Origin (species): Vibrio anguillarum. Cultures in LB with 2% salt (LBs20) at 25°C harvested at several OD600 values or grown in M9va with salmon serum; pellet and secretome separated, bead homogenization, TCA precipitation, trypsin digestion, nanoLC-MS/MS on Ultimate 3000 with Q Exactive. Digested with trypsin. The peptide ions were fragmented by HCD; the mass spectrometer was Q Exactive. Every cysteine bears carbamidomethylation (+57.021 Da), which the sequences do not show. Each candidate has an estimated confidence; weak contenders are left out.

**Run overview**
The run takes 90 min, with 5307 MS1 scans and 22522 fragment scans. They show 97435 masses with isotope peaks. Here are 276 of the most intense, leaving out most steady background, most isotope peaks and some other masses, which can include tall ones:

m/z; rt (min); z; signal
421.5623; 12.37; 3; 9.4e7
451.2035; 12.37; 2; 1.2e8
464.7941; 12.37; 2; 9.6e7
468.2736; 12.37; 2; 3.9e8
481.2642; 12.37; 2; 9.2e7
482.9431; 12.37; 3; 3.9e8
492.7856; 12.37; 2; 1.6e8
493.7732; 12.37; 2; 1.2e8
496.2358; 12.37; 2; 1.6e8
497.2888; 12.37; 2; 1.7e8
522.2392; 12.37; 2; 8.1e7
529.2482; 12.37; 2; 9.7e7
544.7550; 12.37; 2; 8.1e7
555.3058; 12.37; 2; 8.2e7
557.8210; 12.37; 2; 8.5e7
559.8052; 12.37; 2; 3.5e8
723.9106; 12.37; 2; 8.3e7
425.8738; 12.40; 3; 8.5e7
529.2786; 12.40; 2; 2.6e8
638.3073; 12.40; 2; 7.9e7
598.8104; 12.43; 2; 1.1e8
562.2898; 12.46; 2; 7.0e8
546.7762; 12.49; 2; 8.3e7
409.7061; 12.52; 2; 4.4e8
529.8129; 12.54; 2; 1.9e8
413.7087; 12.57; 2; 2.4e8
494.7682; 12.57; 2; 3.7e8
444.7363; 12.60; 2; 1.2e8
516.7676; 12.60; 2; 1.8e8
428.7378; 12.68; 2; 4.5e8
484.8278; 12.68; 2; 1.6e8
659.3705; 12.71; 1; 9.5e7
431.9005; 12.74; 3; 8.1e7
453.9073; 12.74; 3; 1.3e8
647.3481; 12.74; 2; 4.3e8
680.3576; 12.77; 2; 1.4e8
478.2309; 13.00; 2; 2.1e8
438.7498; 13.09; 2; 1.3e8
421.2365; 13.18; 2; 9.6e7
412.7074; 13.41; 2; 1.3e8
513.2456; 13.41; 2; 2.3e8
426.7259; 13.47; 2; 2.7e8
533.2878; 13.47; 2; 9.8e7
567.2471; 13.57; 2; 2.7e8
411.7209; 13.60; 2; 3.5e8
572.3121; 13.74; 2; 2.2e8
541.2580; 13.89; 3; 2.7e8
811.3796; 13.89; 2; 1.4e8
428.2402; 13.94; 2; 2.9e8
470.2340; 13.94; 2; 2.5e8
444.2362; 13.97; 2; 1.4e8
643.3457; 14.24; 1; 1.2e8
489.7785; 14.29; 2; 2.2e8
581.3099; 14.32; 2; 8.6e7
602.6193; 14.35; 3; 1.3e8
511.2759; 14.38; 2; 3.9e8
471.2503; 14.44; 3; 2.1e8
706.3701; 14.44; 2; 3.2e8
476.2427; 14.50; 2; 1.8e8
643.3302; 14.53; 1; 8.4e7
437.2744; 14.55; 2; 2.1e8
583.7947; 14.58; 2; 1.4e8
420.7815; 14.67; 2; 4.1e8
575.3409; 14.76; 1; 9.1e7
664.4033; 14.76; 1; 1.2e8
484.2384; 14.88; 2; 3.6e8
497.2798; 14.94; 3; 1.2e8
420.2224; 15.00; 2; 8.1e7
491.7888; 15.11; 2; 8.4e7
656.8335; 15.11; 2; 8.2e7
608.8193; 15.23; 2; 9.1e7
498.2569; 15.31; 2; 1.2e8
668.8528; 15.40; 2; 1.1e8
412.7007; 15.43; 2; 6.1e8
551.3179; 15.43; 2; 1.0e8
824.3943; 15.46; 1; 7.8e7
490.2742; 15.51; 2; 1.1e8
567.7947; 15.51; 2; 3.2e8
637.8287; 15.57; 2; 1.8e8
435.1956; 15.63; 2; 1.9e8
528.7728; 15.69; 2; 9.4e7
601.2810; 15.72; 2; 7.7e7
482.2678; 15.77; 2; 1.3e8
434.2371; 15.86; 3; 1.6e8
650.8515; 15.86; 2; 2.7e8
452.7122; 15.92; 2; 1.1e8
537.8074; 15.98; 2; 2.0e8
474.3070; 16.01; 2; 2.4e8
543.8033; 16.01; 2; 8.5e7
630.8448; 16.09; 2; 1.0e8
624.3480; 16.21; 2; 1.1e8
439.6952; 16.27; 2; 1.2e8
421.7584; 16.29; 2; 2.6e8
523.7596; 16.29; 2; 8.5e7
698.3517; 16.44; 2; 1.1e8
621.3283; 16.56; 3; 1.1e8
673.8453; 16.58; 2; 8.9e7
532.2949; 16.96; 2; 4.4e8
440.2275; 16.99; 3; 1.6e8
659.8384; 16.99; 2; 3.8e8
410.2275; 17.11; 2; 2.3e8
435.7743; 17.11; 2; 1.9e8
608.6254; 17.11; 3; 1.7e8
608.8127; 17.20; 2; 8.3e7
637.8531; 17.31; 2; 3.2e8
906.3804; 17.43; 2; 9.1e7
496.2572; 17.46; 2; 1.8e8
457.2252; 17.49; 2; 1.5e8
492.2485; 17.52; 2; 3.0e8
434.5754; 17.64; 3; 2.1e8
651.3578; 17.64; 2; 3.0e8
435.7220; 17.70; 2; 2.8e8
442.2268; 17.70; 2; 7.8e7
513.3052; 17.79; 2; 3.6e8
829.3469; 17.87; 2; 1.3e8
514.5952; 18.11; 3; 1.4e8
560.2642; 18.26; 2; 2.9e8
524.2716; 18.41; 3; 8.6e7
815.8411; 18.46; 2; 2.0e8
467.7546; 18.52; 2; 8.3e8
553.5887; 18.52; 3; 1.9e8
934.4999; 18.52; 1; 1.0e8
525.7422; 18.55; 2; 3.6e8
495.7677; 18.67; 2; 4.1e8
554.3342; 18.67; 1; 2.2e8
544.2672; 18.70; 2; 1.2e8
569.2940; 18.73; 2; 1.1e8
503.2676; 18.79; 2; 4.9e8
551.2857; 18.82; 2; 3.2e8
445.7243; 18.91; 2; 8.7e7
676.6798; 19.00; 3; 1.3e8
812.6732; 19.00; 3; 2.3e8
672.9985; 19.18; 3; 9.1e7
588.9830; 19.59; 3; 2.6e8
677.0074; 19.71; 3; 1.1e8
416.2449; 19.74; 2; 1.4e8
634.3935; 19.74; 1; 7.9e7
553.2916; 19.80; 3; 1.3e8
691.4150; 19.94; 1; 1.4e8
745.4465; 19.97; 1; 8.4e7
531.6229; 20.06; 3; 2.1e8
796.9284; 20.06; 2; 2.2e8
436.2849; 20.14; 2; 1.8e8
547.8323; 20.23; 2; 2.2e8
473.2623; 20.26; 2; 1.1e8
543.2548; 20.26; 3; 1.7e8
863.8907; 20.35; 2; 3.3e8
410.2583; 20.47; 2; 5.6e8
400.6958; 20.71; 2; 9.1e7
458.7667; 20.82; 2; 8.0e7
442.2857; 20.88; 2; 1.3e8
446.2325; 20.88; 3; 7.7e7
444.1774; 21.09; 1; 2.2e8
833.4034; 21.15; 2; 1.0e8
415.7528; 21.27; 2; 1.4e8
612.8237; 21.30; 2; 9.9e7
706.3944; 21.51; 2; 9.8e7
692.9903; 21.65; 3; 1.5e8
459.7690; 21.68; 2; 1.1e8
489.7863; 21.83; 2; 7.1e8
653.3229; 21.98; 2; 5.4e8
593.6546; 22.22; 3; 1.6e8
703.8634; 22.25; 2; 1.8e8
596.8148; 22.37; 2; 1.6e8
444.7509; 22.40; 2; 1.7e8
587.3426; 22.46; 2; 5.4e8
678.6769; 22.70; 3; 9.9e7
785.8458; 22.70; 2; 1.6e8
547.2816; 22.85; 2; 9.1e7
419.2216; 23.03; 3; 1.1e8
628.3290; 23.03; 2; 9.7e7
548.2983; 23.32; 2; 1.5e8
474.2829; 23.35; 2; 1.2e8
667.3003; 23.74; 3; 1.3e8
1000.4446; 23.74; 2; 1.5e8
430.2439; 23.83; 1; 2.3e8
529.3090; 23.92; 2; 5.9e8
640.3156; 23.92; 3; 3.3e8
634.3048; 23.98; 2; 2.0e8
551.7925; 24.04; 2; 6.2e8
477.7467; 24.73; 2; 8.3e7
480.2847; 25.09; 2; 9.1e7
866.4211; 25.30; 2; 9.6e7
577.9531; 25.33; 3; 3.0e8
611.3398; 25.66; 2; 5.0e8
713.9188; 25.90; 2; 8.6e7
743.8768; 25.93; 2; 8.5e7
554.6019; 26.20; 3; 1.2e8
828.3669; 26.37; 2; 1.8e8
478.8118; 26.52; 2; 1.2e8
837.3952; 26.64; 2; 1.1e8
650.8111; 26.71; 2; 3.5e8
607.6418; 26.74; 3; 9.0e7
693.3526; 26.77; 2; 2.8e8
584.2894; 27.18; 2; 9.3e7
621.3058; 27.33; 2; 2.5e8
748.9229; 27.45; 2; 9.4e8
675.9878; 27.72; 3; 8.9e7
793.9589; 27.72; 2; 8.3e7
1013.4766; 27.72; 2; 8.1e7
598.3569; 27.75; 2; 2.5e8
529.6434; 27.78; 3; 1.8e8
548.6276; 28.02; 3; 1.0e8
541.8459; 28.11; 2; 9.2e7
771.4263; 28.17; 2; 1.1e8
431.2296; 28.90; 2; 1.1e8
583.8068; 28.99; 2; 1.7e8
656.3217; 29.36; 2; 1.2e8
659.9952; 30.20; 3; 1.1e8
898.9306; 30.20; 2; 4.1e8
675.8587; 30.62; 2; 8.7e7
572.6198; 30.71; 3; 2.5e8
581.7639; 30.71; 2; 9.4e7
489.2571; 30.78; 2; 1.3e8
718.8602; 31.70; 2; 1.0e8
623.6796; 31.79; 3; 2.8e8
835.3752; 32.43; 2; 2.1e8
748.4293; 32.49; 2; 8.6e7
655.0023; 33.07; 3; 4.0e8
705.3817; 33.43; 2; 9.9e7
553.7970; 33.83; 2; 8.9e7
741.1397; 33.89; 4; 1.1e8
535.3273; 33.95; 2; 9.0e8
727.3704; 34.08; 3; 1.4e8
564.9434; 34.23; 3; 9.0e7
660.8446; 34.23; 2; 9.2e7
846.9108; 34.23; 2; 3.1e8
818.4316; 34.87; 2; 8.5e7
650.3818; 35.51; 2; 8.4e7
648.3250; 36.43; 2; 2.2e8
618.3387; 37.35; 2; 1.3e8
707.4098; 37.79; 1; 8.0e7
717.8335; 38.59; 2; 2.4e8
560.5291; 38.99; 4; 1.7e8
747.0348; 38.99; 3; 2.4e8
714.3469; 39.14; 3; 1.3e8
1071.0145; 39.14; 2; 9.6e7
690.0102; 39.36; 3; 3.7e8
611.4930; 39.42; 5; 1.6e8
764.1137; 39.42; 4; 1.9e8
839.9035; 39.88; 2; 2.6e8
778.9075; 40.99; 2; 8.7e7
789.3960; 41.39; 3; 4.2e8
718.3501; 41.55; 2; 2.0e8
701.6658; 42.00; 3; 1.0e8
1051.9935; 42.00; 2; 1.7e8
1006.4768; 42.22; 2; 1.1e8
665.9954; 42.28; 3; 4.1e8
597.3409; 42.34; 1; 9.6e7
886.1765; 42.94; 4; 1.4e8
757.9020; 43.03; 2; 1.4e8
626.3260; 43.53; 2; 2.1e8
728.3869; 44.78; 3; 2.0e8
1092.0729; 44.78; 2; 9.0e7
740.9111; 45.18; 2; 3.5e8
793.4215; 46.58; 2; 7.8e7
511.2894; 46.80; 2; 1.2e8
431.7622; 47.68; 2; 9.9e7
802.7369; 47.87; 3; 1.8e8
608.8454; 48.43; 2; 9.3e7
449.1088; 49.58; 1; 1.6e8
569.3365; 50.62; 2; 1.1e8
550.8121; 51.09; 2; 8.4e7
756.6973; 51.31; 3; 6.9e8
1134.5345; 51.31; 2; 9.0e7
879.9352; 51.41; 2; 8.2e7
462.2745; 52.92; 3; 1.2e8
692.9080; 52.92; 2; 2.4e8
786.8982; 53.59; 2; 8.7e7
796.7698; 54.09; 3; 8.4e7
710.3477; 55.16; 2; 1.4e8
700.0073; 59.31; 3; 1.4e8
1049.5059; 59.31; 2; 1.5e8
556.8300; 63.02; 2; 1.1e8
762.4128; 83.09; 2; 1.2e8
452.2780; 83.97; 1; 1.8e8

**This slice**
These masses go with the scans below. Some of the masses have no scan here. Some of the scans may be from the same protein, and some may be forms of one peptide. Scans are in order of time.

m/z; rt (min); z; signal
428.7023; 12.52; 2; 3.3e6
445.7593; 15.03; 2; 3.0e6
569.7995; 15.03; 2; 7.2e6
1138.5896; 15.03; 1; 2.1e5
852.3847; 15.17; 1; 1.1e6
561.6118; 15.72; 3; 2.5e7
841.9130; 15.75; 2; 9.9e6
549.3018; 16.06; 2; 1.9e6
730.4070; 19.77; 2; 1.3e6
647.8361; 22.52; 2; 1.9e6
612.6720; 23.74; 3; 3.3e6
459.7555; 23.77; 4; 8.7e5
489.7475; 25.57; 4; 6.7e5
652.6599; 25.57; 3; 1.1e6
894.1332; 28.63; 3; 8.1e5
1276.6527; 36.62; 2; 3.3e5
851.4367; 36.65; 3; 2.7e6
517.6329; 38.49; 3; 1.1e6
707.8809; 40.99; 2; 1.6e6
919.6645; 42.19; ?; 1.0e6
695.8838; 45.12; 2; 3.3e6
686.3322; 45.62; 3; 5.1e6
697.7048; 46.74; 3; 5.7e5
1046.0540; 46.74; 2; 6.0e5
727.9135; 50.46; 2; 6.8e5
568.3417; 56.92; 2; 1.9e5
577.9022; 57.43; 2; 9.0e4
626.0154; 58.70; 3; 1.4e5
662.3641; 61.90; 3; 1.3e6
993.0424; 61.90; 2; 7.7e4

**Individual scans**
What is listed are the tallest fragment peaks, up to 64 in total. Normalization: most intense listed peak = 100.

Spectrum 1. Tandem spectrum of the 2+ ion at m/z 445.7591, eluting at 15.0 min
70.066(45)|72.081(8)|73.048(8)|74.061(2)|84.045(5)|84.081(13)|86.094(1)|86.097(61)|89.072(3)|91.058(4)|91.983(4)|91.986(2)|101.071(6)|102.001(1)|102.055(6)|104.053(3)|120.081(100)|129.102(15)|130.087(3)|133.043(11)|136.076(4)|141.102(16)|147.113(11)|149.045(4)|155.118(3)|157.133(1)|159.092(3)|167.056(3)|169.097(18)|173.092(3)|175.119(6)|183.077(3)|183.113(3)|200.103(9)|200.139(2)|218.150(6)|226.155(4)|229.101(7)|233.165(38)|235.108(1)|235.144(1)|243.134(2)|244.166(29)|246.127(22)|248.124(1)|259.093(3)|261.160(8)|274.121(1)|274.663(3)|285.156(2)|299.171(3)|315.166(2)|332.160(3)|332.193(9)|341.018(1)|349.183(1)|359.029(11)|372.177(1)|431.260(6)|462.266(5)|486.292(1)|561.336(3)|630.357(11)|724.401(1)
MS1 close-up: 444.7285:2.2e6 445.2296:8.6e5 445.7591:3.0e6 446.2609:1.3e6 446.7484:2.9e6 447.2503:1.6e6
Peak annotations:
* 147.113 = y1 +K
* 218.150 = y2 +A
* 431.260 = y4 +VN
* 630.357 = y6 +AQ
* 261.160 = b2 +FL
* 332.193 = b3 +A
* 129.102 = y1-H2O
* 130.087 = y1-NH3
* 200.139 = y2-H2O
* 315.166 = y3-NH3
* 233.165 = a2
* 200.103 = AQ internal
* 285.156 = VNA internal
* 299.171 = AQV internal
* 72.081 = Imm-V
* 84.045 = Imm-Q-NH3
* 84.081 = Imm-K-NH3
* 86.097 = Imm-L/I
* 101.071 = Imm-Q
* 120.081 = Imm-F
What it could be:
1. FLAQVNAK (prob. 0.99)
From: Lysine--tRNA ligase (lysS, A0ABD4QRE5)

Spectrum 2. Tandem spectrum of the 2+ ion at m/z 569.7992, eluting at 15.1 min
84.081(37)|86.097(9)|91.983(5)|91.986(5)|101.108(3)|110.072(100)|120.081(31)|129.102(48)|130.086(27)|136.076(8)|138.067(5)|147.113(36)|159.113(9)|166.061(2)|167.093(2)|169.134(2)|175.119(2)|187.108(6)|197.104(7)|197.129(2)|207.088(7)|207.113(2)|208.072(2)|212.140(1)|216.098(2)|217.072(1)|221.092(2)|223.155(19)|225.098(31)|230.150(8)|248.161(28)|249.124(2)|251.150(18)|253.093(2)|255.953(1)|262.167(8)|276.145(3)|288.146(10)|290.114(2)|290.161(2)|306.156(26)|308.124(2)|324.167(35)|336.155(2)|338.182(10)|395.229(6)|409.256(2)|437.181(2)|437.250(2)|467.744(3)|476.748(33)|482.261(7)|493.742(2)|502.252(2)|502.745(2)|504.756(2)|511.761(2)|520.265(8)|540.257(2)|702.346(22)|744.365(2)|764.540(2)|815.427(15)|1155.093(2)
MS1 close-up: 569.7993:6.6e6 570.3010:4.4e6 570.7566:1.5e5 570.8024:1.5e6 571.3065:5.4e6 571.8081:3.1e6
Peak annotations:
* 147.113 = y1 +K
* 248.161 = y2 +T
* 395.229 = y3 +F
* 482.261 = y4 +S
* 702.346 = y6 +GY
* 815.427 = y7 +L
* 476.748 = y8 2+ +H
* 520.265 = y9 2+ +S
* 187.108 = b2 +VS
* 324.167 = b3 +H
* 437.250 = b4 +L
* 744.365 = b7 +GYS
* 129.102 = y1-H2O
* 130.086 = y1-NH3
* 230.150 = y2-H2O
* 467.744 = y8-H2O 2+
* 306.156 = b3-H2O
* 159.113 = a2
* 409.256 = a4
* 197.104 = SH-CO internal
* 207.088 = SH-H2O internal
* 221.092 = GY internal
* 223.155 = HL-CO internal
* 225.098 = SH internal
* 249.124 = FT internal
* 251.150 = HL internal
* 290.114 = GYS-H2O internal
* 308.124 = GYS internal
* 336.155 = SFT internal
* 338.182 = SHL internal
* 84.081 = Imm-K-NH3
* 86.097 = Imm-L/I
* 101.108 = Imm-K
* 110.072 = Imm-H
* 120.081 = Imm-F
* 136.076 = Imm-Y
What it could be:
1. VSHLGYSFTK (prob. 0.99)
From: YceI family protein (DYL72_19330, A0A289GHG3)

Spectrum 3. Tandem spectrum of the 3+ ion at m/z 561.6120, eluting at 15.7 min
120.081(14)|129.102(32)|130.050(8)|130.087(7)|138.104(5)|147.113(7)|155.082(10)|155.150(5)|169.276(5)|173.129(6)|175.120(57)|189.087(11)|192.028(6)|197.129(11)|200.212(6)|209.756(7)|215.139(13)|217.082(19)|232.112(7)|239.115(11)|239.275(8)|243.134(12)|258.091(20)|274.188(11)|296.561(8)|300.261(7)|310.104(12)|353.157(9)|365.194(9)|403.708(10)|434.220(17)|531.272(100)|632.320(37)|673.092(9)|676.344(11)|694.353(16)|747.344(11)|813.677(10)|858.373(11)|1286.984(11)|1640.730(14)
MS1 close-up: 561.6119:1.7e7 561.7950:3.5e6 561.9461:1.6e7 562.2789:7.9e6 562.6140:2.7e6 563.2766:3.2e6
Peak annotations:
* 175.120 = y1 +R
* 274.188 = y2 +V
* 434.220 = y3 +C
* 531.272 = y4 +P
* 632.320 = y5 +T
* 747.344 = y6 +D
* 365.194 = b3 +INH
* 694.353 = b6 +TVE
* 858.373 = y7-H2O
* 676.344 = b6-H2O
* 189.087 = DT-CO internal
* 215.139 = EL-CO internal
* 217.082 = DT internal
* 239.115 = HT internal
* 243.134 = EL internal
* 258.091 = PC internal
* 353.157 = NHT internal
What it could be:
1. INHTVELEDTPCVR (prob. 0.99)
From: Large ribosomal subunit protein uL30 (rpmD, A0A191W6N1)

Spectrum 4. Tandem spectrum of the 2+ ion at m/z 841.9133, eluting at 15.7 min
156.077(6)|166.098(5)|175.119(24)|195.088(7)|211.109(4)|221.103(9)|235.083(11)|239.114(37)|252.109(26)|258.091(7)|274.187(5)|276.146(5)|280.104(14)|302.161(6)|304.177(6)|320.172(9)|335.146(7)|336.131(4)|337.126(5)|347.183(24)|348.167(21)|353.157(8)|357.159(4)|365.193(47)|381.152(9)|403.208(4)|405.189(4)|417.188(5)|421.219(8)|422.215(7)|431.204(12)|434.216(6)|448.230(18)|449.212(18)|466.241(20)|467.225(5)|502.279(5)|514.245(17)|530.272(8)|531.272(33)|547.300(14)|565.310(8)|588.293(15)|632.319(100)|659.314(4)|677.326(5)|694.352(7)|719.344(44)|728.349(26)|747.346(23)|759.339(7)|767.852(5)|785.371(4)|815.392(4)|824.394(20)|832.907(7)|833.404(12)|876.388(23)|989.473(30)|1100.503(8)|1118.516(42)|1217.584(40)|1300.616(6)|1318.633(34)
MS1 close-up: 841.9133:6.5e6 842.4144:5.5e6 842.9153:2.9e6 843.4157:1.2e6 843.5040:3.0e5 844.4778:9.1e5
Same neutral mass as scan 3, in a different charge state and at about the same time. Recurring here: that scan's b3, b6, y1, y2, y3, y4, y5 and y6.
Peak annotations:
* 175.119 = y1 +R
* 274.187 = y2 +V
* 434.216 = y3 +C
* 531.272 = y4 +P
* 632.319 = y5 +T
* 747.346 = y6 +D
* 876.388 = y7 +E
* 989.473 = y8 +L
* 1118.516 = y9 +E
* 1217.584 = y10 +V
* 1318.633 = y11 +T
* 728.349 = y12 2+ +H
* 785.371 = y13 2+ +N
* 365.193 = b3 +INH
* 466.241 = b4 +T
* 565.310 = b5 +V
* 694.352 = b6 +E
* 417.188 = y3-NH3
* 514.245 = y4-NH3
* 1100.503 = y9-H2O
* 1300.616 = y11-H2O
* 719.344 = y12-H2O 2+
* 211.109 = b2-NH3
* 347.183 = b3-H2O
* 348.167 = b3-NH3
* 448.230 = b4-H2O
* 449.212 = b4-NH3
* 547.300 = b5-H2O
* 677.326 = b6-NH3
* 832.907 = precursor-H2O 2+
* 833.404 = precursor-NH3 2+
* 221.103 = HT-H2O internal
* 239.114 = HT internal
* 252.109 = NH internal
* 258.091 = PC internal
* 335.146 = NHT-H2O internal
* 353.157 = NHT internal
* 357.159 = PCV internal
* 467.225 = HTVE internal
What it could be:
1. INHTVELEDTPCVR (prob. 0.99)
From: Large ribosomal subunit protein uL30 (rpmD, A0A191W6N1)

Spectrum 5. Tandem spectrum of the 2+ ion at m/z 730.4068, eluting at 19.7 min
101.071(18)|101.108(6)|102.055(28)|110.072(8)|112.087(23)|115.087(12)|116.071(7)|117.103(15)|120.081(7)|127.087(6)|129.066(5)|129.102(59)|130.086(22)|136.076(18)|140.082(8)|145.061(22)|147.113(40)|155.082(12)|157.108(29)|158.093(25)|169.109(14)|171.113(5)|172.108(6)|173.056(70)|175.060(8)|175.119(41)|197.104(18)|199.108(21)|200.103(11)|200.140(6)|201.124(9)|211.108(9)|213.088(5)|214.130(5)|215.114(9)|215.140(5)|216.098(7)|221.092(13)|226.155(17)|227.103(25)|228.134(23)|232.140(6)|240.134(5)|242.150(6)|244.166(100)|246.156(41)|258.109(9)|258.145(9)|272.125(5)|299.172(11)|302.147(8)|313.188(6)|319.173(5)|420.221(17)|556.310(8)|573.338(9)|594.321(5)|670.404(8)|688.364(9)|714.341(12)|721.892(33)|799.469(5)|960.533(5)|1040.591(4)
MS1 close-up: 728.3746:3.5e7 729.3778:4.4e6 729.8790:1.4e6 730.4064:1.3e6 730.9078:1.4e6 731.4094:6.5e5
Peak annotations:
* 175.119 = y1 +R
* 232.140 = y2 +G
* 319.173 = y3 +S
* 420.221 = y4 +T
* 214.130 = b2 +RG
* 670.404 = b6
* 1040.591 = b9 +IQE
* 157.108 = y1-H2O
* 158.093 = y1-NH3
* 215.114 = y2-NH3
* 302.147 = y3-NH3
* 197.104 = b2-NH3
* 721.892 = precursor-NH3 2+
* 101.071 = Imm-Q
* 102.055 = Imm-E
* 112.087 = Imm-R-NH3
* 120.081 = Imm-F
What it could be:
1. RGPFLVIQETSGR (prob. 0.99)
From: Lysine--tRNA ligase (lysS, A0ABD4QRE5)

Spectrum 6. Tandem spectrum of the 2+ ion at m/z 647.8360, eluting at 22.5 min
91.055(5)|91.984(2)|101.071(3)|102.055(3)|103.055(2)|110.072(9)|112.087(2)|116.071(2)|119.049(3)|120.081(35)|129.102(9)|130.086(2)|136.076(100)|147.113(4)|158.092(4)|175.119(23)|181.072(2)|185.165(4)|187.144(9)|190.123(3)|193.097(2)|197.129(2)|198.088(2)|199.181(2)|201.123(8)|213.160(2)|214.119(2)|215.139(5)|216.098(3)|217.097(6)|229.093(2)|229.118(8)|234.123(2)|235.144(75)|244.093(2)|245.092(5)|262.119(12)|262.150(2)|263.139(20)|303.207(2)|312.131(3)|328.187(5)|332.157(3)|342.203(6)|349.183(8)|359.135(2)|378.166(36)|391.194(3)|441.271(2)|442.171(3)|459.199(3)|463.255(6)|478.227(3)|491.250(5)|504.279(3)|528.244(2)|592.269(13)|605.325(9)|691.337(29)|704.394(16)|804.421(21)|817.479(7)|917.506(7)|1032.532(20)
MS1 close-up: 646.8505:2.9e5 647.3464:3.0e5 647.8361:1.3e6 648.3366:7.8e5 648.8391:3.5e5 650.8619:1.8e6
Peak annotations:
* 175.119 = y1 +R
* 262.150 = y2 +S
* 349.183 = y3 +S
* 478.227 = y4 +E
* 592.269 = y5 +N
* 691.337 = y6 +V
* 804.421 = y7 +I
* 917.506 = y8 +L
* 1032.532 = y9 +D
* 263.139 = b2 +YV
* 378.166 = b3 +D
* 491.250 = b4 +L
* 158.092 = y1-NH3
* 332.157 = y3-NH3
* 235.144 = a2
* 463.255 = a4
* 185.165 = IV-CO internal
* 201.123 = DL-CO internal
* 213.160 = IV internal
* 214.119 = VN internal
* 216.098 = NE-CO internal
* 229.118 = DL internal
* 244.093 = NE internal
* 328.187 = VDL internal
* 342.203 = DLI internal
* 441.271 = VDLI internal
* 102.055 = Imm-E
* 112.087 = Imm-R-NH3
* 136.076 = Imm-Y
What it could be:
1. YVDLIVNESSR (prob. 0.99)
From: Lysine--tRNA ligase (lysS, A0ABD4QRE5)

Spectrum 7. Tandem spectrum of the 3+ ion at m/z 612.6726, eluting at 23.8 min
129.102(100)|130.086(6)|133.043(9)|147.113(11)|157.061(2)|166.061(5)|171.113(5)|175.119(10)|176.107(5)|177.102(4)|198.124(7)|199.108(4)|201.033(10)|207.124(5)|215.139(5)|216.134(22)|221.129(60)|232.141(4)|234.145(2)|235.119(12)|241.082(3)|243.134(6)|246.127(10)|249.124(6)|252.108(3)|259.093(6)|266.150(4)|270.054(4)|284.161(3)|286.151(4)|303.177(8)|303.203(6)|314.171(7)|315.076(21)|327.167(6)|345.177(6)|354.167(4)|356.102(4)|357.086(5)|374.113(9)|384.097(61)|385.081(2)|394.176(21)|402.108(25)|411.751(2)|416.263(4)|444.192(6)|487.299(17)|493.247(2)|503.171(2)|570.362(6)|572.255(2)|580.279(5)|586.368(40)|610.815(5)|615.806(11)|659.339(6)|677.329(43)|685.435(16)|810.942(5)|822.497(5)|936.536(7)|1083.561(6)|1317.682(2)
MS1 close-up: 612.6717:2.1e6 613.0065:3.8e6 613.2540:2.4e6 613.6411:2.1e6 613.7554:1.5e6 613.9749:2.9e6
Peak annotations:
* 175.119 = y1 +R
* 232.141 = y2 +G
* 303.177 = y3 +A
* 416.263 = y4 +I
* 487.299 = y5 +A
* 586.368 = y6 +V
* 685.435 = y7 +V
* 822.497 = y8 +H
* 411.751 = y8 2+
* 936.536 = y9 +N
* 810.942 = y15 2+
* 216.134 = b2 +SK
* 345.177 = b3 +E
* 286.151 = y3-NH3
* 198.124 = b2-H2O
* 199.108 = b2-NH3
* 327.167 = b3-H2O
* 314.171 = LEA internal
What it could be:
1. SKEELEALNHVVAIAGR (prob. 0.99)
From: Lysine--tRNA ligase (lysS, A0ABD4QRE5)
Likely co-fragmented peptide: TFCIPHGGGGPGMGPIGVK (3+), giving y1 147.113, b2 249.124, y3 303.203, y6 570.362, y13 1083.561, y15 1317.682

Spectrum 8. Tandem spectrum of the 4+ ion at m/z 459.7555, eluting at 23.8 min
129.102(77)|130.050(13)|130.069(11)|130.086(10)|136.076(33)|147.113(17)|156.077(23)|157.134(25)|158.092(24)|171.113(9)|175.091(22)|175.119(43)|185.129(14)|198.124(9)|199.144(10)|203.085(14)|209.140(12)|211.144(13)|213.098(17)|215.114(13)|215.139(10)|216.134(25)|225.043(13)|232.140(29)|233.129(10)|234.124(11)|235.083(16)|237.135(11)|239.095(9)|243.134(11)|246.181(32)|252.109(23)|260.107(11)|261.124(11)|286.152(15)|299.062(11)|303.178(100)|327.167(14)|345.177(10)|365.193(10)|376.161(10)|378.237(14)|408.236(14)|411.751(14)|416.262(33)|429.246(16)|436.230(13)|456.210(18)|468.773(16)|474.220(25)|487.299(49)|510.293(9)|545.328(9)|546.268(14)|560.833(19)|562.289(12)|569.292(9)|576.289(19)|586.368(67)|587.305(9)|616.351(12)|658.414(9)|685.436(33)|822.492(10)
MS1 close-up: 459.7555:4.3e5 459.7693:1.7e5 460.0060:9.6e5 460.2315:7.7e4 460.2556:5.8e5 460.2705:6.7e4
Same neutral mass as scan 7, at another charge and at about the same time. Shared peaks include that scan's y2, y3, y4, y5, y6, y7, y8 and y8 2+.
Peak annotations:
* 175.119 = y1 +R
* 232.140 = y2 +G
* 303.178 = y3 +A
* 416.262 = y4 +I
* 487.299 = y5 +A
* 586.368 = y6 +V
* 685.436 = y7 +V
* 822.492 = y8 +H
* 411.751 = y8 2+
* 468.773 = y9 2+ +N
* 560.833 = y11 2+ +AL
* 216.134 = b2 +SK
* 345.177 = b3 +E
* 474.220 = b4 +E
* 587.305 = b5 +L
* 576.289 = b10 2+
* 158.092 = y1-NH3
* 215.114 = y2-NH3
* 286.152 = y3-NH3
* 616.351 = y12-H2O 2+
* 198.124 = b2-H2O
* 327.167 = b3-H2O
* 456.210 = b4-H2O
* 569.292 = b5-H2O
* 157.134 = AL-CO internal
* 171.113 = VA internal
* 185.129 = AL internal
* 199.144 = VV internal
* 209.140 = HV-CO internal
* 215.139 = EL-CO internal
* 237.135 = HV internal
* 243.134 = EL internal
* 252.109 = NH internal
* 365.193 = LNH internal
* 436.230 = ALNH internal
What it could be:
1. SKEELEALNHVVAIAGR (prob. 0.99)
From: Lysine--tRNA ligase (lysS, A0ABD4QRE5)

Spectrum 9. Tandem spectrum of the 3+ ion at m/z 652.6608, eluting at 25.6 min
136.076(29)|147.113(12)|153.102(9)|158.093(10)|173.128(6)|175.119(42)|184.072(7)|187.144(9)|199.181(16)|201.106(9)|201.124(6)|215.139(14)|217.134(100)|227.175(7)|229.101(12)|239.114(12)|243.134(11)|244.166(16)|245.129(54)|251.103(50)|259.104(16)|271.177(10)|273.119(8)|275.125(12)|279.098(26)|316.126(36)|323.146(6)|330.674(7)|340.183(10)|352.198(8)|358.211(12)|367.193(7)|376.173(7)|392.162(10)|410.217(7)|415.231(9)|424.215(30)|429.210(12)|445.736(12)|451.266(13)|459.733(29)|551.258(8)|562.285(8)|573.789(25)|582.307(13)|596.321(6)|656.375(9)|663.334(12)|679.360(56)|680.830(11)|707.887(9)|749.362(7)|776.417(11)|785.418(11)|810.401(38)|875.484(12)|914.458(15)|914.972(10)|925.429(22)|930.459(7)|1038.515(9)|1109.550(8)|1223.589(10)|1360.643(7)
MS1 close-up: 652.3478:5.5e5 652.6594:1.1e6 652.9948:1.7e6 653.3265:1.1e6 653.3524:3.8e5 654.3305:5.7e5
Peak annotations:
* 175.119 = y1 +R
* 451.266 = y3 +YL
* 582.307 = y4 +M
* 679.360 = y5 +P
* 340.183 = y5 2+
* 810.401 = y6 +M
* 925.429 = y7 +D
* 1038.515 = y8 +L
* 1109.550 = y9 +A
* 1223.589 = y10 +N
* 1360.643 = y11 +H
* 680.830 = y11 2+
* 749.362 = y12 2+ +H
* 245.129 = b2 +PF
* 358.211 = b3 +I
* 596.321 = b5 +TH
* 367.193 = b6 2+ +H
* 424.215 = b7 2+ +N
* 459.733 = b8 2+ +A
* 573.789 = b10 2+ +LD
* 158.093 = y1-NH3
* 271.177 = y2-NH3
* 217.134 = a2
* 187.144 = IT-CO internal
* 201.106 = MP-CO internal
* 215.139 = IT internal
* 229.101 = MP internal
* 239.114 = TH internal
* 275.125 = HH internal
* 323.146 = HNA internal
* 352.198 = ITH internal
* 376.173 = THH internal
* 392.162 = PMY internal
* 136.076 = Imm-Y
What it could be:
1. PFITHHNALDMPMYLR (prob. 0.99)
From: Lysine--tRNA ligase (lysS, A0ABD4QRE5)

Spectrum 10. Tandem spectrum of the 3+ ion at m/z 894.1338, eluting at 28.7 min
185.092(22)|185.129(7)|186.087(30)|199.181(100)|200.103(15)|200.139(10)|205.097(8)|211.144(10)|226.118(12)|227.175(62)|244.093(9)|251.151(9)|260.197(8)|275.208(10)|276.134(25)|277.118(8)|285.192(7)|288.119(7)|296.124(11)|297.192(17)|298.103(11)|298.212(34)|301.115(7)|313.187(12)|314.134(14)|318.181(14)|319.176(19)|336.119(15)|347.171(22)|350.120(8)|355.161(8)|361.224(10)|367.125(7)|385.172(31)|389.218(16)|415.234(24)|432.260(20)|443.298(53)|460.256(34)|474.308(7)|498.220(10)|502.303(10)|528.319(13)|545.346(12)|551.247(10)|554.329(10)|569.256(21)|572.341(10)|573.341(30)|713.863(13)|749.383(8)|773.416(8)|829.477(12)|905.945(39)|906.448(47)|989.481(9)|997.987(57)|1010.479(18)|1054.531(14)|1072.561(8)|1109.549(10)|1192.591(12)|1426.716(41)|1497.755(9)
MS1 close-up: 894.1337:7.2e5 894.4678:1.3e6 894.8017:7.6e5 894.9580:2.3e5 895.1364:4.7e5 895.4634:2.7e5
Peak annotations:
* 275.208 = y2 +KK
* 443.298 = y4 +PA
* 572.341 = y5 +E
* 829.477 = y8 +SGI
* 1072.561 = y10 +NE
* 1426.716 = y13 +PQE
* 713.863 = y13 2+
* 1497.755 = y14 +A
* 749.383 = y14 2+
* 905.945 = y17 2+ +PSE
* 997.987 = y19 2+ +PS
* 1054.531 = y20 2+ +L
* 227.175 = b2 +LI
* 298.212 = b3 +A
* 573.341 = b6 +AGF
* 554.329 = y5-H2O
* 989.481 = y19-NH3 2+
* 199.181 = a2
* 545.346 = a6
* 185.092 = PS internal
* 185.129 = IA internal
* 200.103 = AAG internal
* 200.139 = AK internal
* 205.097 = GF internal
* 211.144 = LP internal
* 226.118 = PQ internal
* 244.093 = EN internal
* 276.134 = AGF internal
* 288.119 = SEA internal
* 296.124 = PSE-H2O internal
* 297.192 = PAK internal
* 313.187 = IAAG internal
* 314.134 = PSE internal
* 318.181 = GFL internal
* 347.171 = AAGF internal
* 355.161 = PQE internal
* 385.172 = PSEA internal
* 389.218 = AGFL internal
* 415.234 = GFLP internal
* 498.220 = PSPSE internal
* 569.256 = PSPSEA internal
* 906.448 = y17 2+ isotope
What it could be:
1. LIAAGFLPSPSEAPQENESGIEPAKK (prob. 0.90)
From: RtxH (rtxH, B1NY99)

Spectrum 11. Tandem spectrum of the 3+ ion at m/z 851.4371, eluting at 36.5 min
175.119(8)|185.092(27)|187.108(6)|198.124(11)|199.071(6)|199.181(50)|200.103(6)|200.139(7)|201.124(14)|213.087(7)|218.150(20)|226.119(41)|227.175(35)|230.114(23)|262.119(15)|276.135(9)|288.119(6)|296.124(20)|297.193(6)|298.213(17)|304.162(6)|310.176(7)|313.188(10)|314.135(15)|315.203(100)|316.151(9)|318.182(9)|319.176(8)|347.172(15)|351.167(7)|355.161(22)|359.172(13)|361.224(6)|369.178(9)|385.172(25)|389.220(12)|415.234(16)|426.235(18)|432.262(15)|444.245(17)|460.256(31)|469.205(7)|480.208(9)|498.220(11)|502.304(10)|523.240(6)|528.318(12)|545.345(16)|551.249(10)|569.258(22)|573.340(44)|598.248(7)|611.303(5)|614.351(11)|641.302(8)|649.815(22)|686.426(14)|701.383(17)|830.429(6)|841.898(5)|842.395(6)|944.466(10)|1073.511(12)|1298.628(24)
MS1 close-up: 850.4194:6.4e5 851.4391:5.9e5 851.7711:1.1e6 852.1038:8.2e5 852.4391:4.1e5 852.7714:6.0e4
Against scan 10, the neutral mass is about 128.09 Da lighter. The peaks in common include that scan's b2, b3 and b6. Shifted by that mass: scan 10's y4 to 315.203 (y3 here), y5 to 444.245 (y4 here), y8 to 701.383 (y7 here), y10 to 944.466 (y9 here), y13 to 1298.628 (y12 here).
Peak annotations:
* 218.150 = y2 +AK
* 315.203 = y3 +P
* 444.245 = y4 +E
* 614.351 = y6 +GI
* 701.383 = y7 +S
* 830.429 = y8 +E
* 944.466 = y9 +N
* 1073.511 = y10 +E
* 1298.628 = y12 +PQ
* 649.815 = y12 2+
* 841.898 = y16 2+
* 227.175 = b2 +LI
* 298.213 = b3 +A
* 573.340 = b6 +AGF
* 686.426 = b7 +L
* 200.139 = y2-H2O
* 201.124 = y2-NH3
* 297.193 = y3-H2O
* 426.235 = y4-H2O
* 641.302 = y12-NH3 2+
* 199.181 = a2
* 545.345 = a6
* 185.092 = PS internal
* 198.124 = PQ-CO internal
* 200.103 = AAG internal
* 226.119 = PQ internal
* 276.135 = AGF internal
* 288.119 = SEA internal
* 296.124 = PSE-H2O internal
* 313.188 = IAAG internal
* 314.135 = PSE internal
* 318.182 = GFL internal
* 347.172 = AAGF internal
* 355.161 = PQE internal
* 369.178 = PSPS internal
* 385.172 = PSEA internal
* 389.220 = AGFL internal
* 415.234 = GFLP internal
* 469.205 = PQEN internal
* 498.220 = PSPSE internal
* 569.258 = PSPSEA internal
* 598.248 = PQENE internal
* 842.395 = y16 2+ isotope
What it could be:
1. LIAAGFLPSPSEAPQENESGIEPAK (prob. 0.99)
From: RtxH (rtxH, B1NY99)

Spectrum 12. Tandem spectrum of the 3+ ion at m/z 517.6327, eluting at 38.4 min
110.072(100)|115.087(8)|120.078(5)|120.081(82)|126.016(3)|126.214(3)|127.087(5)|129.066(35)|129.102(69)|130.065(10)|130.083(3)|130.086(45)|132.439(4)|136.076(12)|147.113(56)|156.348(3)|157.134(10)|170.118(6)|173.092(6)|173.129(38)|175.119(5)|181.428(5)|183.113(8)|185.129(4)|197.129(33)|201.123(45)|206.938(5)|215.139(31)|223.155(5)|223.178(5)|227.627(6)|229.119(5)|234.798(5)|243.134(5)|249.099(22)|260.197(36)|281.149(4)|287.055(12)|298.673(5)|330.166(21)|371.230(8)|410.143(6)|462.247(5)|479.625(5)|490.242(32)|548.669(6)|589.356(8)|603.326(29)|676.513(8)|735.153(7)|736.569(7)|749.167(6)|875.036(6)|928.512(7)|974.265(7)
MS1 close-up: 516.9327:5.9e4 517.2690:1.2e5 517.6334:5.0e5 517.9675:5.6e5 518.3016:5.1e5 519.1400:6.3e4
Peak annotations: nothing assigned
What it could be: unassigned

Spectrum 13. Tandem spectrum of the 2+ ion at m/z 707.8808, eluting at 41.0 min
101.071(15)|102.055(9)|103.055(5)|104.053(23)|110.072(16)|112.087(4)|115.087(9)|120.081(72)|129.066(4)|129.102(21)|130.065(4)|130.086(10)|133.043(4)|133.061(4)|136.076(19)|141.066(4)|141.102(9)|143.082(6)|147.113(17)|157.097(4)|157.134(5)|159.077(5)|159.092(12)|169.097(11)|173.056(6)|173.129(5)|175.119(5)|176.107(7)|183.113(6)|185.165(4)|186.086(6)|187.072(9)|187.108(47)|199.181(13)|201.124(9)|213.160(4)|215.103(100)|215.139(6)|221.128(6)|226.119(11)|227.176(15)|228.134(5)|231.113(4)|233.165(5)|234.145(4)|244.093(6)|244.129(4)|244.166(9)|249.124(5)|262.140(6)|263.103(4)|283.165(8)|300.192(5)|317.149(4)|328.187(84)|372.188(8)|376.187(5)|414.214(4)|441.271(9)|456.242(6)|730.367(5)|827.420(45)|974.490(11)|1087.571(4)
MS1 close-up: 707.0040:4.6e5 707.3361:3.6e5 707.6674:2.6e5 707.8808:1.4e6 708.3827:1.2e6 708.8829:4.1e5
Peak annotations:
* 372.188 = y3 +PQQ
* 730.367 = y6 +AMR
* 827.420 = y7 +P
* 414.214 = y7 2+
* 974.490 = y8 +F
* 1087.571 = y9 +L
* 215.103 = b2 +DV
* 328.187 = b3 +I
* 441.271 = b4 +L
* 129.066 = y1-H2O
* 187.108 = a2
* 300.192 = a3
* 141.102 = PA-CO internal
* 169.097 = PA internal
* 185.165 = VI-CO internal
* 199.181 = IL-CO internal
* 213.160 = VI internal
* 226.119 = PQ internal
* 227.176 = IL internal
* 456.242 = PAMR internal
* 101.071 = Imm-Q
* 104.053 = Imm-M
* 112.087 = Imm-R-NH3
* 120.081 = Imm-F
What it could be:
1. DVILFPAMRPQQ (prob. 0.99)
From: Lysine--tRNA ligase (lysS, A0ABD4QRE5)

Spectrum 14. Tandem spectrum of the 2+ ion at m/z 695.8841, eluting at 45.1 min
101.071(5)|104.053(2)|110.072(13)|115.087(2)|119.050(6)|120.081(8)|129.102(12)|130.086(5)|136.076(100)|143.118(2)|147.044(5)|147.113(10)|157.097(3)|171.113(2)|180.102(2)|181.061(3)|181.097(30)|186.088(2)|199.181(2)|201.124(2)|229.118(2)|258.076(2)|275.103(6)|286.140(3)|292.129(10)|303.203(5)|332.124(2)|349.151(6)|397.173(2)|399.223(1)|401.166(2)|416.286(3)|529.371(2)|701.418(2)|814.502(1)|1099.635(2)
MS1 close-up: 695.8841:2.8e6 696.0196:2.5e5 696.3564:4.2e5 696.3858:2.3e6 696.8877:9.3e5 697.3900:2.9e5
Peak annotations:
* 147.113 = y1 +K
* 303.203 = y3 +GV
* 416.286 = y4 +I
* 529.371 = y5 +I
* 701.418 = y7 +GD
* 814.502 = y8 +I
* 1099.635 = y11 +GLD
* 292.129 = b2 +YQ
* 349.151 = b3 +G
* 129.102 = y1-H2O
* 130.086 = y1-NH3
* 275.103 = b2-NH3
* 332.124 = b3-NH3
* 143.118 = GL-CO internal
* 157.097 = GV internal
* 171.113 = GL internal
* 186.088 = QG internal
* 201.124 = LD-CO internal
* 229.118 = LD internal
* 286.140 = GLD internal
* 399.223 = GLDI internal
* 401.166 = DIGD internal
* 101.071 = Imm-Q
* 136.076 = Imm-Y
What it could be:
1. YQGLDIGDIIGVK (prob. 0.99)
From: Lysine--tRNA ligase (lysS, A0ABD4QRE5)

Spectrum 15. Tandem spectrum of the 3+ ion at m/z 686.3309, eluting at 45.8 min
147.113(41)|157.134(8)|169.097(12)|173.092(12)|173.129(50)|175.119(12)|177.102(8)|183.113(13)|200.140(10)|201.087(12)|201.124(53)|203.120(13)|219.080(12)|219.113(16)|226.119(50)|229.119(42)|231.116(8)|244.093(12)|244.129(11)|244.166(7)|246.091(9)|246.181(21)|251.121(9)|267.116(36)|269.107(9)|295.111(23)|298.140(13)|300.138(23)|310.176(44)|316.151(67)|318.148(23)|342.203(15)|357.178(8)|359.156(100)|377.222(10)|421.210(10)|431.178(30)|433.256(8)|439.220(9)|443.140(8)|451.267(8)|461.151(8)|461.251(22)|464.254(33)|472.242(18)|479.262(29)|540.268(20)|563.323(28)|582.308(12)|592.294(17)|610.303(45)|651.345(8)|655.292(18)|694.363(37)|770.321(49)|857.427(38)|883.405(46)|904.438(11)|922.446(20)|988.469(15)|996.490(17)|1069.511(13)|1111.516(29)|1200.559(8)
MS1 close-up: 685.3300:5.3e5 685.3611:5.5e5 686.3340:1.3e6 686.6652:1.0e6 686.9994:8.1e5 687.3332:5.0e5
Peak annotations:
* 147.113 = y1 +K
* 246.181 = y2 +V
* 377.222 = y3 +M
* 464.254 = y4 +S
* 563.323 = y5 +V
* 694.363 = y6 +M
* 857.427 = y7 +Y
* 988.469 = y8 +M
* 229.119 = b2 +EV
* 342.203 = b3 +I
* 479.262 = b4 +H
* 610.303 = b5 +M
* 922.446 = b9
* 1069.511 = b10 +F
* 1200.559 = b11 +M
* 461.251 = b4-H2O
* 592.294 = b5-H2O
* 904.438 = b9-H2O
* 201.124 = a2
* 451.267 = a4
* 582.308 = a5
* 300.138 = MPA internal
* 318.148 = MVS internal
What it could be:
1. EVIHMPASGFMYMVSMVK (prob. 0.99)
From: RtxH (rtxH, B1NY99)

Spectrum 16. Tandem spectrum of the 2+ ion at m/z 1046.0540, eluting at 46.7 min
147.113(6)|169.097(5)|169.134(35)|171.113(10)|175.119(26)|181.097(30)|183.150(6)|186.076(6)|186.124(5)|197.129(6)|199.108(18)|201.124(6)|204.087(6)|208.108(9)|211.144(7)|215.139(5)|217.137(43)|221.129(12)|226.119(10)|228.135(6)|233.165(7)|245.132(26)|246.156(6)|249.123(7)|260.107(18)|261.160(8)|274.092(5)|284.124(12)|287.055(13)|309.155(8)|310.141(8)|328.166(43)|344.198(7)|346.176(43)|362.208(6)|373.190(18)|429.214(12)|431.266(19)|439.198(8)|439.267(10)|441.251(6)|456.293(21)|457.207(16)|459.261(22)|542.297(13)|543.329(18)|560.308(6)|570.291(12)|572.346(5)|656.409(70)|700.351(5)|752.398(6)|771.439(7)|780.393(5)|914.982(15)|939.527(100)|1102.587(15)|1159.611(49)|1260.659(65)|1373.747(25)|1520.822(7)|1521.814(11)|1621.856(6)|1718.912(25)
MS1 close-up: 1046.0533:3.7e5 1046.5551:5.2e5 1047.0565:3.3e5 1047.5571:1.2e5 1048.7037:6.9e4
Peak annotations:
* 175.119 = y1 +R
* 246.156 = y2 +A
* 456.293 = y4 +PL
* 543.329 = y5 +S
* 656.409 = y6 +I
* 771.439 = y7 +D
* 939.527 = y9 +PA
* 1102.587 = y10 +Y
* 1159.611 = y11 +G
* 1260.659 = y12 +T
* 1373.747 = y13 +I
* 1520.822 = y14 +F
* 1621.856 = y15 +T
* 1718.912 = y16 +P
* 245.132 = b2 +LM
* 373.190 = b3 +Q
* 439.267 = y4-NH3
* 752.398 = y14-NH3 2+
* 914.982 = y17-H2O 2+
* 700.351 = b6-H2O
* 217.137 = a2
* 169.097 = PA internal
* 171.113 = PT-CO internal
* 181.097 = PT-H2O internal
* 183.150 = PL-CO internal
* 197.129 = IT-H2O internal
* 199.108 = PT internal
* 201.124 = IS internal
* 211.144 = PL internal
* 215.139 = IT internal
* 221.129 = TF-CO internal
* 226.119 = QP internal
* 233.165 = FI-CO internal
* 249.123 = TF internal
* 260.107 = MQ internal
* 261.160 = FI internal
* 284.124 = PAD internal
* 328.166 = PTF-H2O internal
* 344.198 = TFI-H2O internal
* 346.176 = PTF internal
* 362.208 = TFI internal
* 459.261 = PTFI internal
* 560.308 = PTFIT internal
* 1521.814 = y14 isotope
What it could be:
1. LMQPTFITGYPADISPLAR (prob. 0.99)
From: Lysine--tRNA ligase (lysS, A0ABD4QRE5)

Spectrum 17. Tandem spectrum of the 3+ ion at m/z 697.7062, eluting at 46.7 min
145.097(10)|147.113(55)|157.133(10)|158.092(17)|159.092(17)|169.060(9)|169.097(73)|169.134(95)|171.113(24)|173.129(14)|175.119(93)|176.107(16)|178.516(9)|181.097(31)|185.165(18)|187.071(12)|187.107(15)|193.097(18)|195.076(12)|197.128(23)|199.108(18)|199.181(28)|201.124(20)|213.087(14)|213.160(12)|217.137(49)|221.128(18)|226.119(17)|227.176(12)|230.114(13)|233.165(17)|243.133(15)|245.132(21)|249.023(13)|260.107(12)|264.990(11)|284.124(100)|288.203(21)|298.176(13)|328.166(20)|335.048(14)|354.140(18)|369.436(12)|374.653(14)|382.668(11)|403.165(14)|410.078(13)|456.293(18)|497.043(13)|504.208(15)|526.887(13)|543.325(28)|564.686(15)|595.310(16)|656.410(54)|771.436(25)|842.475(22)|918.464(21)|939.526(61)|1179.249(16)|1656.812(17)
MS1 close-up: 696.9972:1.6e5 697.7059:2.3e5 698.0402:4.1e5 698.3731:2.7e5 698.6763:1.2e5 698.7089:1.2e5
Same neutral mass as scan 16, in a different charge state and at about the same time. Recurring here: that scan's b2, y1, y4, y5, y6, y7 and y9.
Peak annotations:
* 175.119 = y1 +R
* 456.293 = y4 +PLA
* 543.325 = y5 +S
* 656.410 = y6 +I
* 771.436 = y7 +D
* 842.475 = y8 +A
* 939.526 = y9 +P
* 245.132 = b2 +LM
* 158.092 = y1-NH3
* 217.137 = a2
* 284.124 = PAD internal
* 298.176 = ISP internal
What it could be:
1. LMQPTFITGYPADISPLAR (prob. 0.90)
From: Lysine--tRNA ligase (lysS, A0ABD4QRE5)

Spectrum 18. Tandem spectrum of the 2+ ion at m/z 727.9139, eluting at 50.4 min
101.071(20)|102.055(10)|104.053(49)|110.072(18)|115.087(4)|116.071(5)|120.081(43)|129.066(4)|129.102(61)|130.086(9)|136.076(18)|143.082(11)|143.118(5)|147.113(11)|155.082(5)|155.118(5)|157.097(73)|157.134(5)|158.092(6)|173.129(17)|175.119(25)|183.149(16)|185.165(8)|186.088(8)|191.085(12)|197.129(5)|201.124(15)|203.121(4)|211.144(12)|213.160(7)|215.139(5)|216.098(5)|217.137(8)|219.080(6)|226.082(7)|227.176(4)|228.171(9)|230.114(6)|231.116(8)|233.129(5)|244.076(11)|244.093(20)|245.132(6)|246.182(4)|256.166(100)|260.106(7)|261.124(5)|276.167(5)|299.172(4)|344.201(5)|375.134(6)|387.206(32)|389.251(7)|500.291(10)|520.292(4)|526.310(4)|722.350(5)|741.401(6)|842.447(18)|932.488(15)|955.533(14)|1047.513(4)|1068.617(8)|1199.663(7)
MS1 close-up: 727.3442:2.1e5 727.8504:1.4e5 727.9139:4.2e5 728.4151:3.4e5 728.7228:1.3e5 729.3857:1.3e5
Peak annotations:
* 175.119 = y1 +R
* 389.251 = y3 +TI
* 526.310 = y4 +H
* 741.401 = y6 +NT
* 842.447 = y7 +T
* 955.533 = y8 +L
* 1068.617 = y9 +L
* 1199.663 = y10 +M
* 157.097 = b1 +(carb)-L
* 256.166 = b2 +V
* 387.206 = b3 +M
* 500.291 = b4 +L
* 158.092 = y1-NH3
* 129.102 = a1
* 228.171 = a2
* 197.129 = LT-H2O internal
* 203.121 = VM-CO internal
* 215.139 = LT internal
* 216.098 = TN internal
* 217.137 = ML-CO internal
* 227.176 = LL internal
* 231.116 = VM internal
* 245.132 = ML internal
* 344.201 = VML internal
* 104.053 = Imm-M
* 110.072 = Imm-H
What it could be:
1. (carb)-LVMLLTNTHTIR (prob. 0.85)
From: Lysine--tRNA ligase (lysS, A0ABD4QRE5)

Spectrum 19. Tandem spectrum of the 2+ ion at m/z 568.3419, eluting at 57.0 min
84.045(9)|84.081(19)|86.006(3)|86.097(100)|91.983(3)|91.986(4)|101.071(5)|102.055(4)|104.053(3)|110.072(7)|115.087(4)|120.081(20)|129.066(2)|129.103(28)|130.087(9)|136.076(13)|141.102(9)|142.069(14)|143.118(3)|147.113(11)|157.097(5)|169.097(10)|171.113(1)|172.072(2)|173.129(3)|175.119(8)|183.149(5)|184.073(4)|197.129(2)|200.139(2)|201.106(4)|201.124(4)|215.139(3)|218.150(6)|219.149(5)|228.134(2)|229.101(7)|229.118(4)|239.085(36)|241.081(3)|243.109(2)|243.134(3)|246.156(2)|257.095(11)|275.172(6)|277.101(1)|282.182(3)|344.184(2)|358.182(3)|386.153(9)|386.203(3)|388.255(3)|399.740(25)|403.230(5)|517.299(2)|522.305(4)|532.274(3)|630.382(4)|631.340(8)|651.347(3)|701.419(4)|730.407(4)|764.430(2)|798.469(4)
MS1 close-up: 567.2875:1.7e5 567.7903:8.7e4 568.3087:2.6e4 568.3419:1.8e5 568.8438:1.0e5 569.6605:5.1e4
Peak annotations: nothing assigned
What it could be: no confident match

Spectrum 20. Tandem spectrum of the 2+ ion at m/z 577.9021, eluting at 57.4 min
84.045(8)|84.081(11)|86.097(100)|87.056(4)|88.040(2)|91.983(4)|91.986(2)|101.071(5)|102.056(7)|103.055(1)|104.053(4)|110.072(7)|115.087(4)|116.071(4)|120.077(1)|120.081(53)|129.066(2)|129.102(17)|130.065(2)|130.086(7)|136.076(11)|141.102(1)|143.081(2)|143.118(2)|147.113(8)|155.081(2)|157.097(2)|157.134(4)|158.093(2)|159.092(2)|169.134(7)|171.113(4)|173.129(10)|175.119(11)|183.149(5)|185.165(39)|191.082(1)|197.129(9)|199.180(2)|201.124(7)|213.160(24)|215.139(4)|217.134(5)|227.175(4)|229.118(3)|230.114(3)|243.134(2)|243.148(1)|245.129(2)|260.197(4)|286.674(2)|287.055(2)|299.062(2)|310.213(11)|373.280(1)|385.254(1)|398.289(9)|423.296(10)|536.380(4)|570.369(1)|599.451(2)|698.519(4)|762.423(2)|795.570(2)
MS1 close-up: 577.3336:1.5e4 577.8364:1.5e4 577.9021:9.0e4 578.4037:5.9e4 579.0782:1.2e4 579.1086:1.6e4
Peak annotations:
* 147.113 = y1 +K
* 260.197 = y2 +L
* 373.280 = y3 +I
* 599.451 = y5 +IL
* 698.519 = y6 +V
* 795.570 = y7 +P
* 398.289 = y7 2+
* 213.160 = b2 +LV
* 129.102 = y1-H2O
* 130.086 = y1-NH3
* 185.165 = a2
* 169.134 = PV-CO internal
* 197.129 = PV internal
* 199.180 = IL-CO internal
* 217.134 = FP-CO internal
* 227.175 = IL internal
* 245.129 = FP internal
* 310.213 = PVI internal
* 423.296 = PVIL internal
* 536.380 = PVILI internal
* 84.081 = Imm-K-NH3
* 86.097 = Imm-L/I
* 120.081 = Imm-F
What it could be:
1. LVFPVILILK (prob. 0.99)
From: Type I secretion system permease/ATPase (DYL72_16560, A0A191W9D7)

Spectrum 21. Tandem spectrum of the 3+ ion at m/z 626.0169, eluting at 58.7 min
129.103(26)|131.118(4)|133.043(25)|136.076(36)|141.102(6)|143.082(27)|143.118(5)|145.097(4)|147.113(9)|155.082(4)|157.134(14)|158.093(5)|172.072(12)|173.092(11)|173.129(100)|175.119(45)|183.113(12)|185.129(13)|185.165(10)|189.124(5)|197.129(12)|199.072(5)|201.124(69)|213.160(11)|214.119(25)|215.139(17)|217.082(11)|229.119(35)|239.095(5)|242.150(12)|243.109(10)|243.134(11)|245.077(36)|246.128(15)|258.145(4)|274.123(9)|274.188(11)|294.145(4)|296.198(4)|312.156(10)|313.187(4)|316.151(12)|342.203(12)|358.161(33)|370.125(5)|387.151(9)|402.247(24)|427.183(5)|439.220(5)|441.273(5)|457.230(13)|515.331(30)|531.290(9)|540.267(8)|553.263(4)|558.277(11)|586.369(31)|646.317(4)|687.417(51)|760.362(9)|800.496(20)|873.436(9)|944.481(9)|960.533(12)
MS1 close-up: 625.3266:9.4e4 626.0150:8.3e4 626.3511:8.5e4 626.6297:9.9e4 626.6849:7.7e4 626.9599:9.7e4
Peak annotations:
* 175.119 = y1 +R
* 242.150 = b2 +QL
* 313.187 = b3 +A
* 944.481 = b9
* 158.093 = y1-NH3
What it could be:
1. QLANNGFKARNLIGGFR (prob. 0.50)
From: CoA-disulfide reductase (ERJ77_10720, A0AAW4BF64), if the peptide is right

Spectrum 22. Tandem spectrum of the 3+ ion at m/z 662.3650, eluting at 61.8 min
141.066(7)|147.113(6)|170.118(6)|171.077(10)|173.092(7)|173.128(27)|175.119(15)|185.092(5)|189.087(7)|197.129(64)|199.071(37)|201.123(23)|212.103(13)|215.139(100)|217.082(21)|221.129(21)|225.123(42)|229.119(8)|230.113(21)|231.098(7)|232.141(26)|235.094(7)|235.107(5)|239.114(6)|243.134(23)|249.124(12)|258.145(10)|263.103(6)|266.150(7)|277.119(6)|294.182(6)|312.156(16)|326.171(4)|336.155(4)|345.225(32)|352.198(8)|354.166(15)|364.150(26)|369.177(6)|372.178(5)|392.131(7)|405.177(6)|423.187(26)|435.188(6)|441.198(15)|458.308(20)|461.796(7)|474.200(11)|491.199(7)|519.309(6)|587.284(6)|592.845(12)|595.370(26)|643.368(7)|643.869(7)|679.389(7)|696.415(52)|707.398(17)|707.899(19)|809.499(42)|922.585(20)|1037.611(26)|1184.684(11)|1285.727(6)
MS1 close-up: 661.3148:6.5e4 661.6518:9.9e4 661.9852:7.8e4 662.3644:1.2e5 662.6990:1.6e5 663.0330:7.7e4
Peak annotations:
* 175.119 = y1 +R
* 232.141 = y2 +G
* 345.225 = y3 +I
* 458.308 = y4 +I
* 595.370 = y5 +H
* 696.415 = y6 +T
* 809.499 = y7 +I
* 922.585 = y8 +I
* 461.796 = y8 2+
* 1037.611 = y9 +D
* 519.309 = y9 2+
* 1184.684 = y10 +F
* 592.845 = y10 2+
* 1285.727 = y11 +T
* 643.368 = y11 2+
* 707.398 = y13 2+ +GA
* 243.134 = b2 +EL
* 372.178 = b3 +E
* 679.389 = y6-NH3
* 225.123 = b2-H2O
* 354.166 = b3-H2O
* 441.198 = b4-H2O
* 215.139 = a2
* 173.092 = AT internal
* 173.128 = SL-CO internal
* 189.087 = ES-CO internal
* 199.071 = ES-H2O internal
* 201.123 = SL internal
* 212.103 = GAT-H2O internal
* 217.082 = ES internal
* 221.129 = TF-CO internal
* 229.119 = DI internal
* 230.113 = GAT internal
* 235.107 = FD-CO internal
* 239.114 = TH internal
* 249.124 = TF internal
* 258.145 = SLG internal
* 263.103 = FD internal
* 352.198 = ITH internal
* 364.150 = TFD internal
* 435.188 = ATFD internal
* 643.869 = y11 2+ isotope
* 707.899 = y13 2+ isotope
What it could be:
1. ELESLGATFDIITHIIGR (prob. 0.99)
From: Glycosyltransferase family 61 protein (orf51x5, O31012)

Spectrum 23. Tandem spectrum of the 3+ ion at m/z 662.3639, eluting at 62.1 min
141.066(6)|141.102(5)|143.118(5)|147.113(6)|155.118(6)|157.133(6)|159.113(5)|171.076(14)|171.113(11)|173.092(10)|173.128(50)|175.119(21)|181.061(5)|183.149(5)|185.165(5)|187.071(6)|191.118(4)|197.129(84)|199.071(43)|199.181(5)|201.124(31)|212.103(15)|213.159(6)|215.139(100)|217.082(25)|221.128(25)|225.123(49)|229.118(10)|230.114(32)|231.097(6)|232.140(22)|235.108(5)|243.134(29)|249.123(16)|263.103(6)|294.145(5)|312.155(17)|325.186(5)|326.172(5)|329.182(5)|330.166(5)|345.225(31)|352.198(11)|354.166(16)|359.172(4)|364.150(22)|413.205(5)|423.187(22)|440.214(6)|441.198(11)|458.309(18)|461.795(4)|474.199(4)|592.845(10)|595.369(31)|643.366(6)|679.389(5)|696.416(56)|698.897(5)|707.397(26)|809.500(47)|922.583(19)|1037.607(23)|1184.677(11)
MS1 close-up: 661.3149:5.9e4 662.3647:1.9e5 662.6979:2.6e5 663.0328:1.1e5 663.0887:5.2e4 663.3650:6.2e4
The same precursor as scan 22 and at about the same time. The peaks in common include scan 22's y7, y8, y8 2+, y9, y10, y10 2+, y11 2+ and y13 2+.
Peak annotations:
* 175.119 = y1 +R
* 232.140 = y2 +G
* 345.225 = y3 +I
* 458.309 = y4 +I
* 595.369 = y5 +H
* 696.416 = y6 +T
* 809.500 = y7 +I
* 922.583 = y8 +I
* 461.795 = y8 2+
* 1037.607 = y9 +D
* 1184.677 = y10 +F
* 592.845 = y10 2+
* 643.366 = y11 2+ +T
* 707.397 = y13 2+ +GA
* 243.134 = b2 +EL
* 679.389 = y6-NH3
* 225.123 = b2-H2O
* 354.166 = b3-H2O
* 441.198 = b4-H2O
* 215.139 = a2
* 143.118 = LG-CO internal
* 171.113 = LG internal
* 173.092 = AT internal
* 173.128 = SL-CO internal
* 199.071 = ES-H2O internal
* 201.124 = SL internal
* 212.103 = GAT-H2O internal
* 217.082 = ES internal
* 221.128 = TF-CO internal
* 229.118 = DI internal
* 230.114 = GAT internal
* 235.108 = FD-CO internal
* 249.123 = TF internal
* 263.103 = FD internal
* 312.155 = LES-H2O internal
* 329.182 = SLGA internal
* 330.166 = LES internal
* 352.198 = ITH internal
* 364.150 = TFD internal
What it could be:
1. ELESLGATFDIITHIIGR (prob. 0.99)
From: Glycosyltransferase family 61 protein (orf51x5, O31012)

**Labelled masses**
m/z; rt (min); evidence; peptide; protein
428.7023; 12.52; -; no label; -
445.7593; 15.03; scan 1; FLAQVNAK; lysS
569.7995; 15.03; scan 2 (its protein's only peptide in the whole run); VSHLGYSFTK; YceI family protein (A0A289GHG3) (rests on one peptide)
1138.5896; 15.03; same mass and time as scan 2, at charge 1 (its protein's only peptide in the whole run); VSHLGYSFTK; YceI family protein (A0A289GHG3) (rests on one peptide)
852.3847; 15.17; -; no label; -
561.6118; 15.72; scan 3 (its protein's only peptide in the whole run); INHTVELEDTPCVR; rpmD (rests on one peptide)
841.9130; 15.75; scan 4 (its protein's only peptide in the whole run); INHTVELEDTPCVR; rpmD (rests on one peptide)
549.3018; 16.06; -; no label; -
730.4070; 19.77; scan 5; RGPFLVIQETSGR; lysS
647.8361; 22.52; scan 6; YVDLIVNESSR; lysS
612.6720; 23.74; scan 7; SKEELEALNHVVAIAGR; lysS
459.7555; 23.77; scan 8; SKEELEALNHVVAIAGR; lysS
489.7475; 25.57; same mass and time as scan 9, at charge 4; PFITHHNALDMPMYLR; lysS
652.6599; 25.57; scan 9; PFITHHNALDMPMYLR; lysS
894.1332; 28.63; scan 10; LIAAGFLPSPSEAPQENESGIEPAKK; rtxH
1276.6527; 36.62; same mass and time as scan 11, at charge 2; LIAAGFLPSPSEAPQENESGIEPAK; rtxH
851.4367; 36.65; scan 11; LIAAGFLPSPSEAPQENESGIEPAK; rtxH
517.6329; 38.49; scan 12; no label; -
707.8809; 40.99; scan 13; DVILFPAMRPQQ; lysS
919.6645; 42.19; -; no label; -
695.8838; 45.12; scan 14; YQGLDIGDIIGVK; lysS
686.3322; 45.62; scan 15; EVIHMPASGFMYMVSMVK; rtxH
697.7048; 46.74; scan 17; LMQPTFITGYPADISPLAR; lysS
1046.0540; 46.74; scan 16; LMQPTFITGYPADISPLAR; lysS
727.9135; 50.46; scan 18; (carb)-LVMLLTNTHTIR; lysS
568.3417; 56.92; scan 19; no label; -
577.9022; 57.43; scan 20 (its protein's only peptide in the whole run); LVFPVILILK; Type I secretion system permease/ATPase (A0A191W9D7) (rests on one peptide)
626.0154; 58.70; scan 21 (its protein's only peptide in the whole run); QLANNGFKARNLIGGFR (uncertain); CoA-disulfide reductase (A0AAW4BF64), if the peptide is right (rests on one peptide)
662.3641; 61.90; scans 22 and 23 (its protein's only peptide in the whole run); ELESLGATFDIITHIIGR; orf51x5 (rests on one peptide)
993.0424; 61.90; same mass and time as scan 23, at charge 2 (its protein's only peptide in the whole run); ELESLGATFDIITHIIGR; orf51x5 (rests on one peptide)

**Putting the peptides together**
- Scans 1, 5, 6, 7, 8, 9, 13, 14, 16, 17 and 18: 9 peptides of Lysine--tRNA ligase (lysS, A0ABD4QRE5). These scans cover residues 62-78, 83-95, 112-124, 170-180, 221-236, 389-407, 445-452 and 487-510 of its 510 residues.
- Scans 10, 11 and 15: 3 peptides of RtxH (rtxH, B1NY99). These scans cover residues 47-64 and 79-104 of its 111 residues.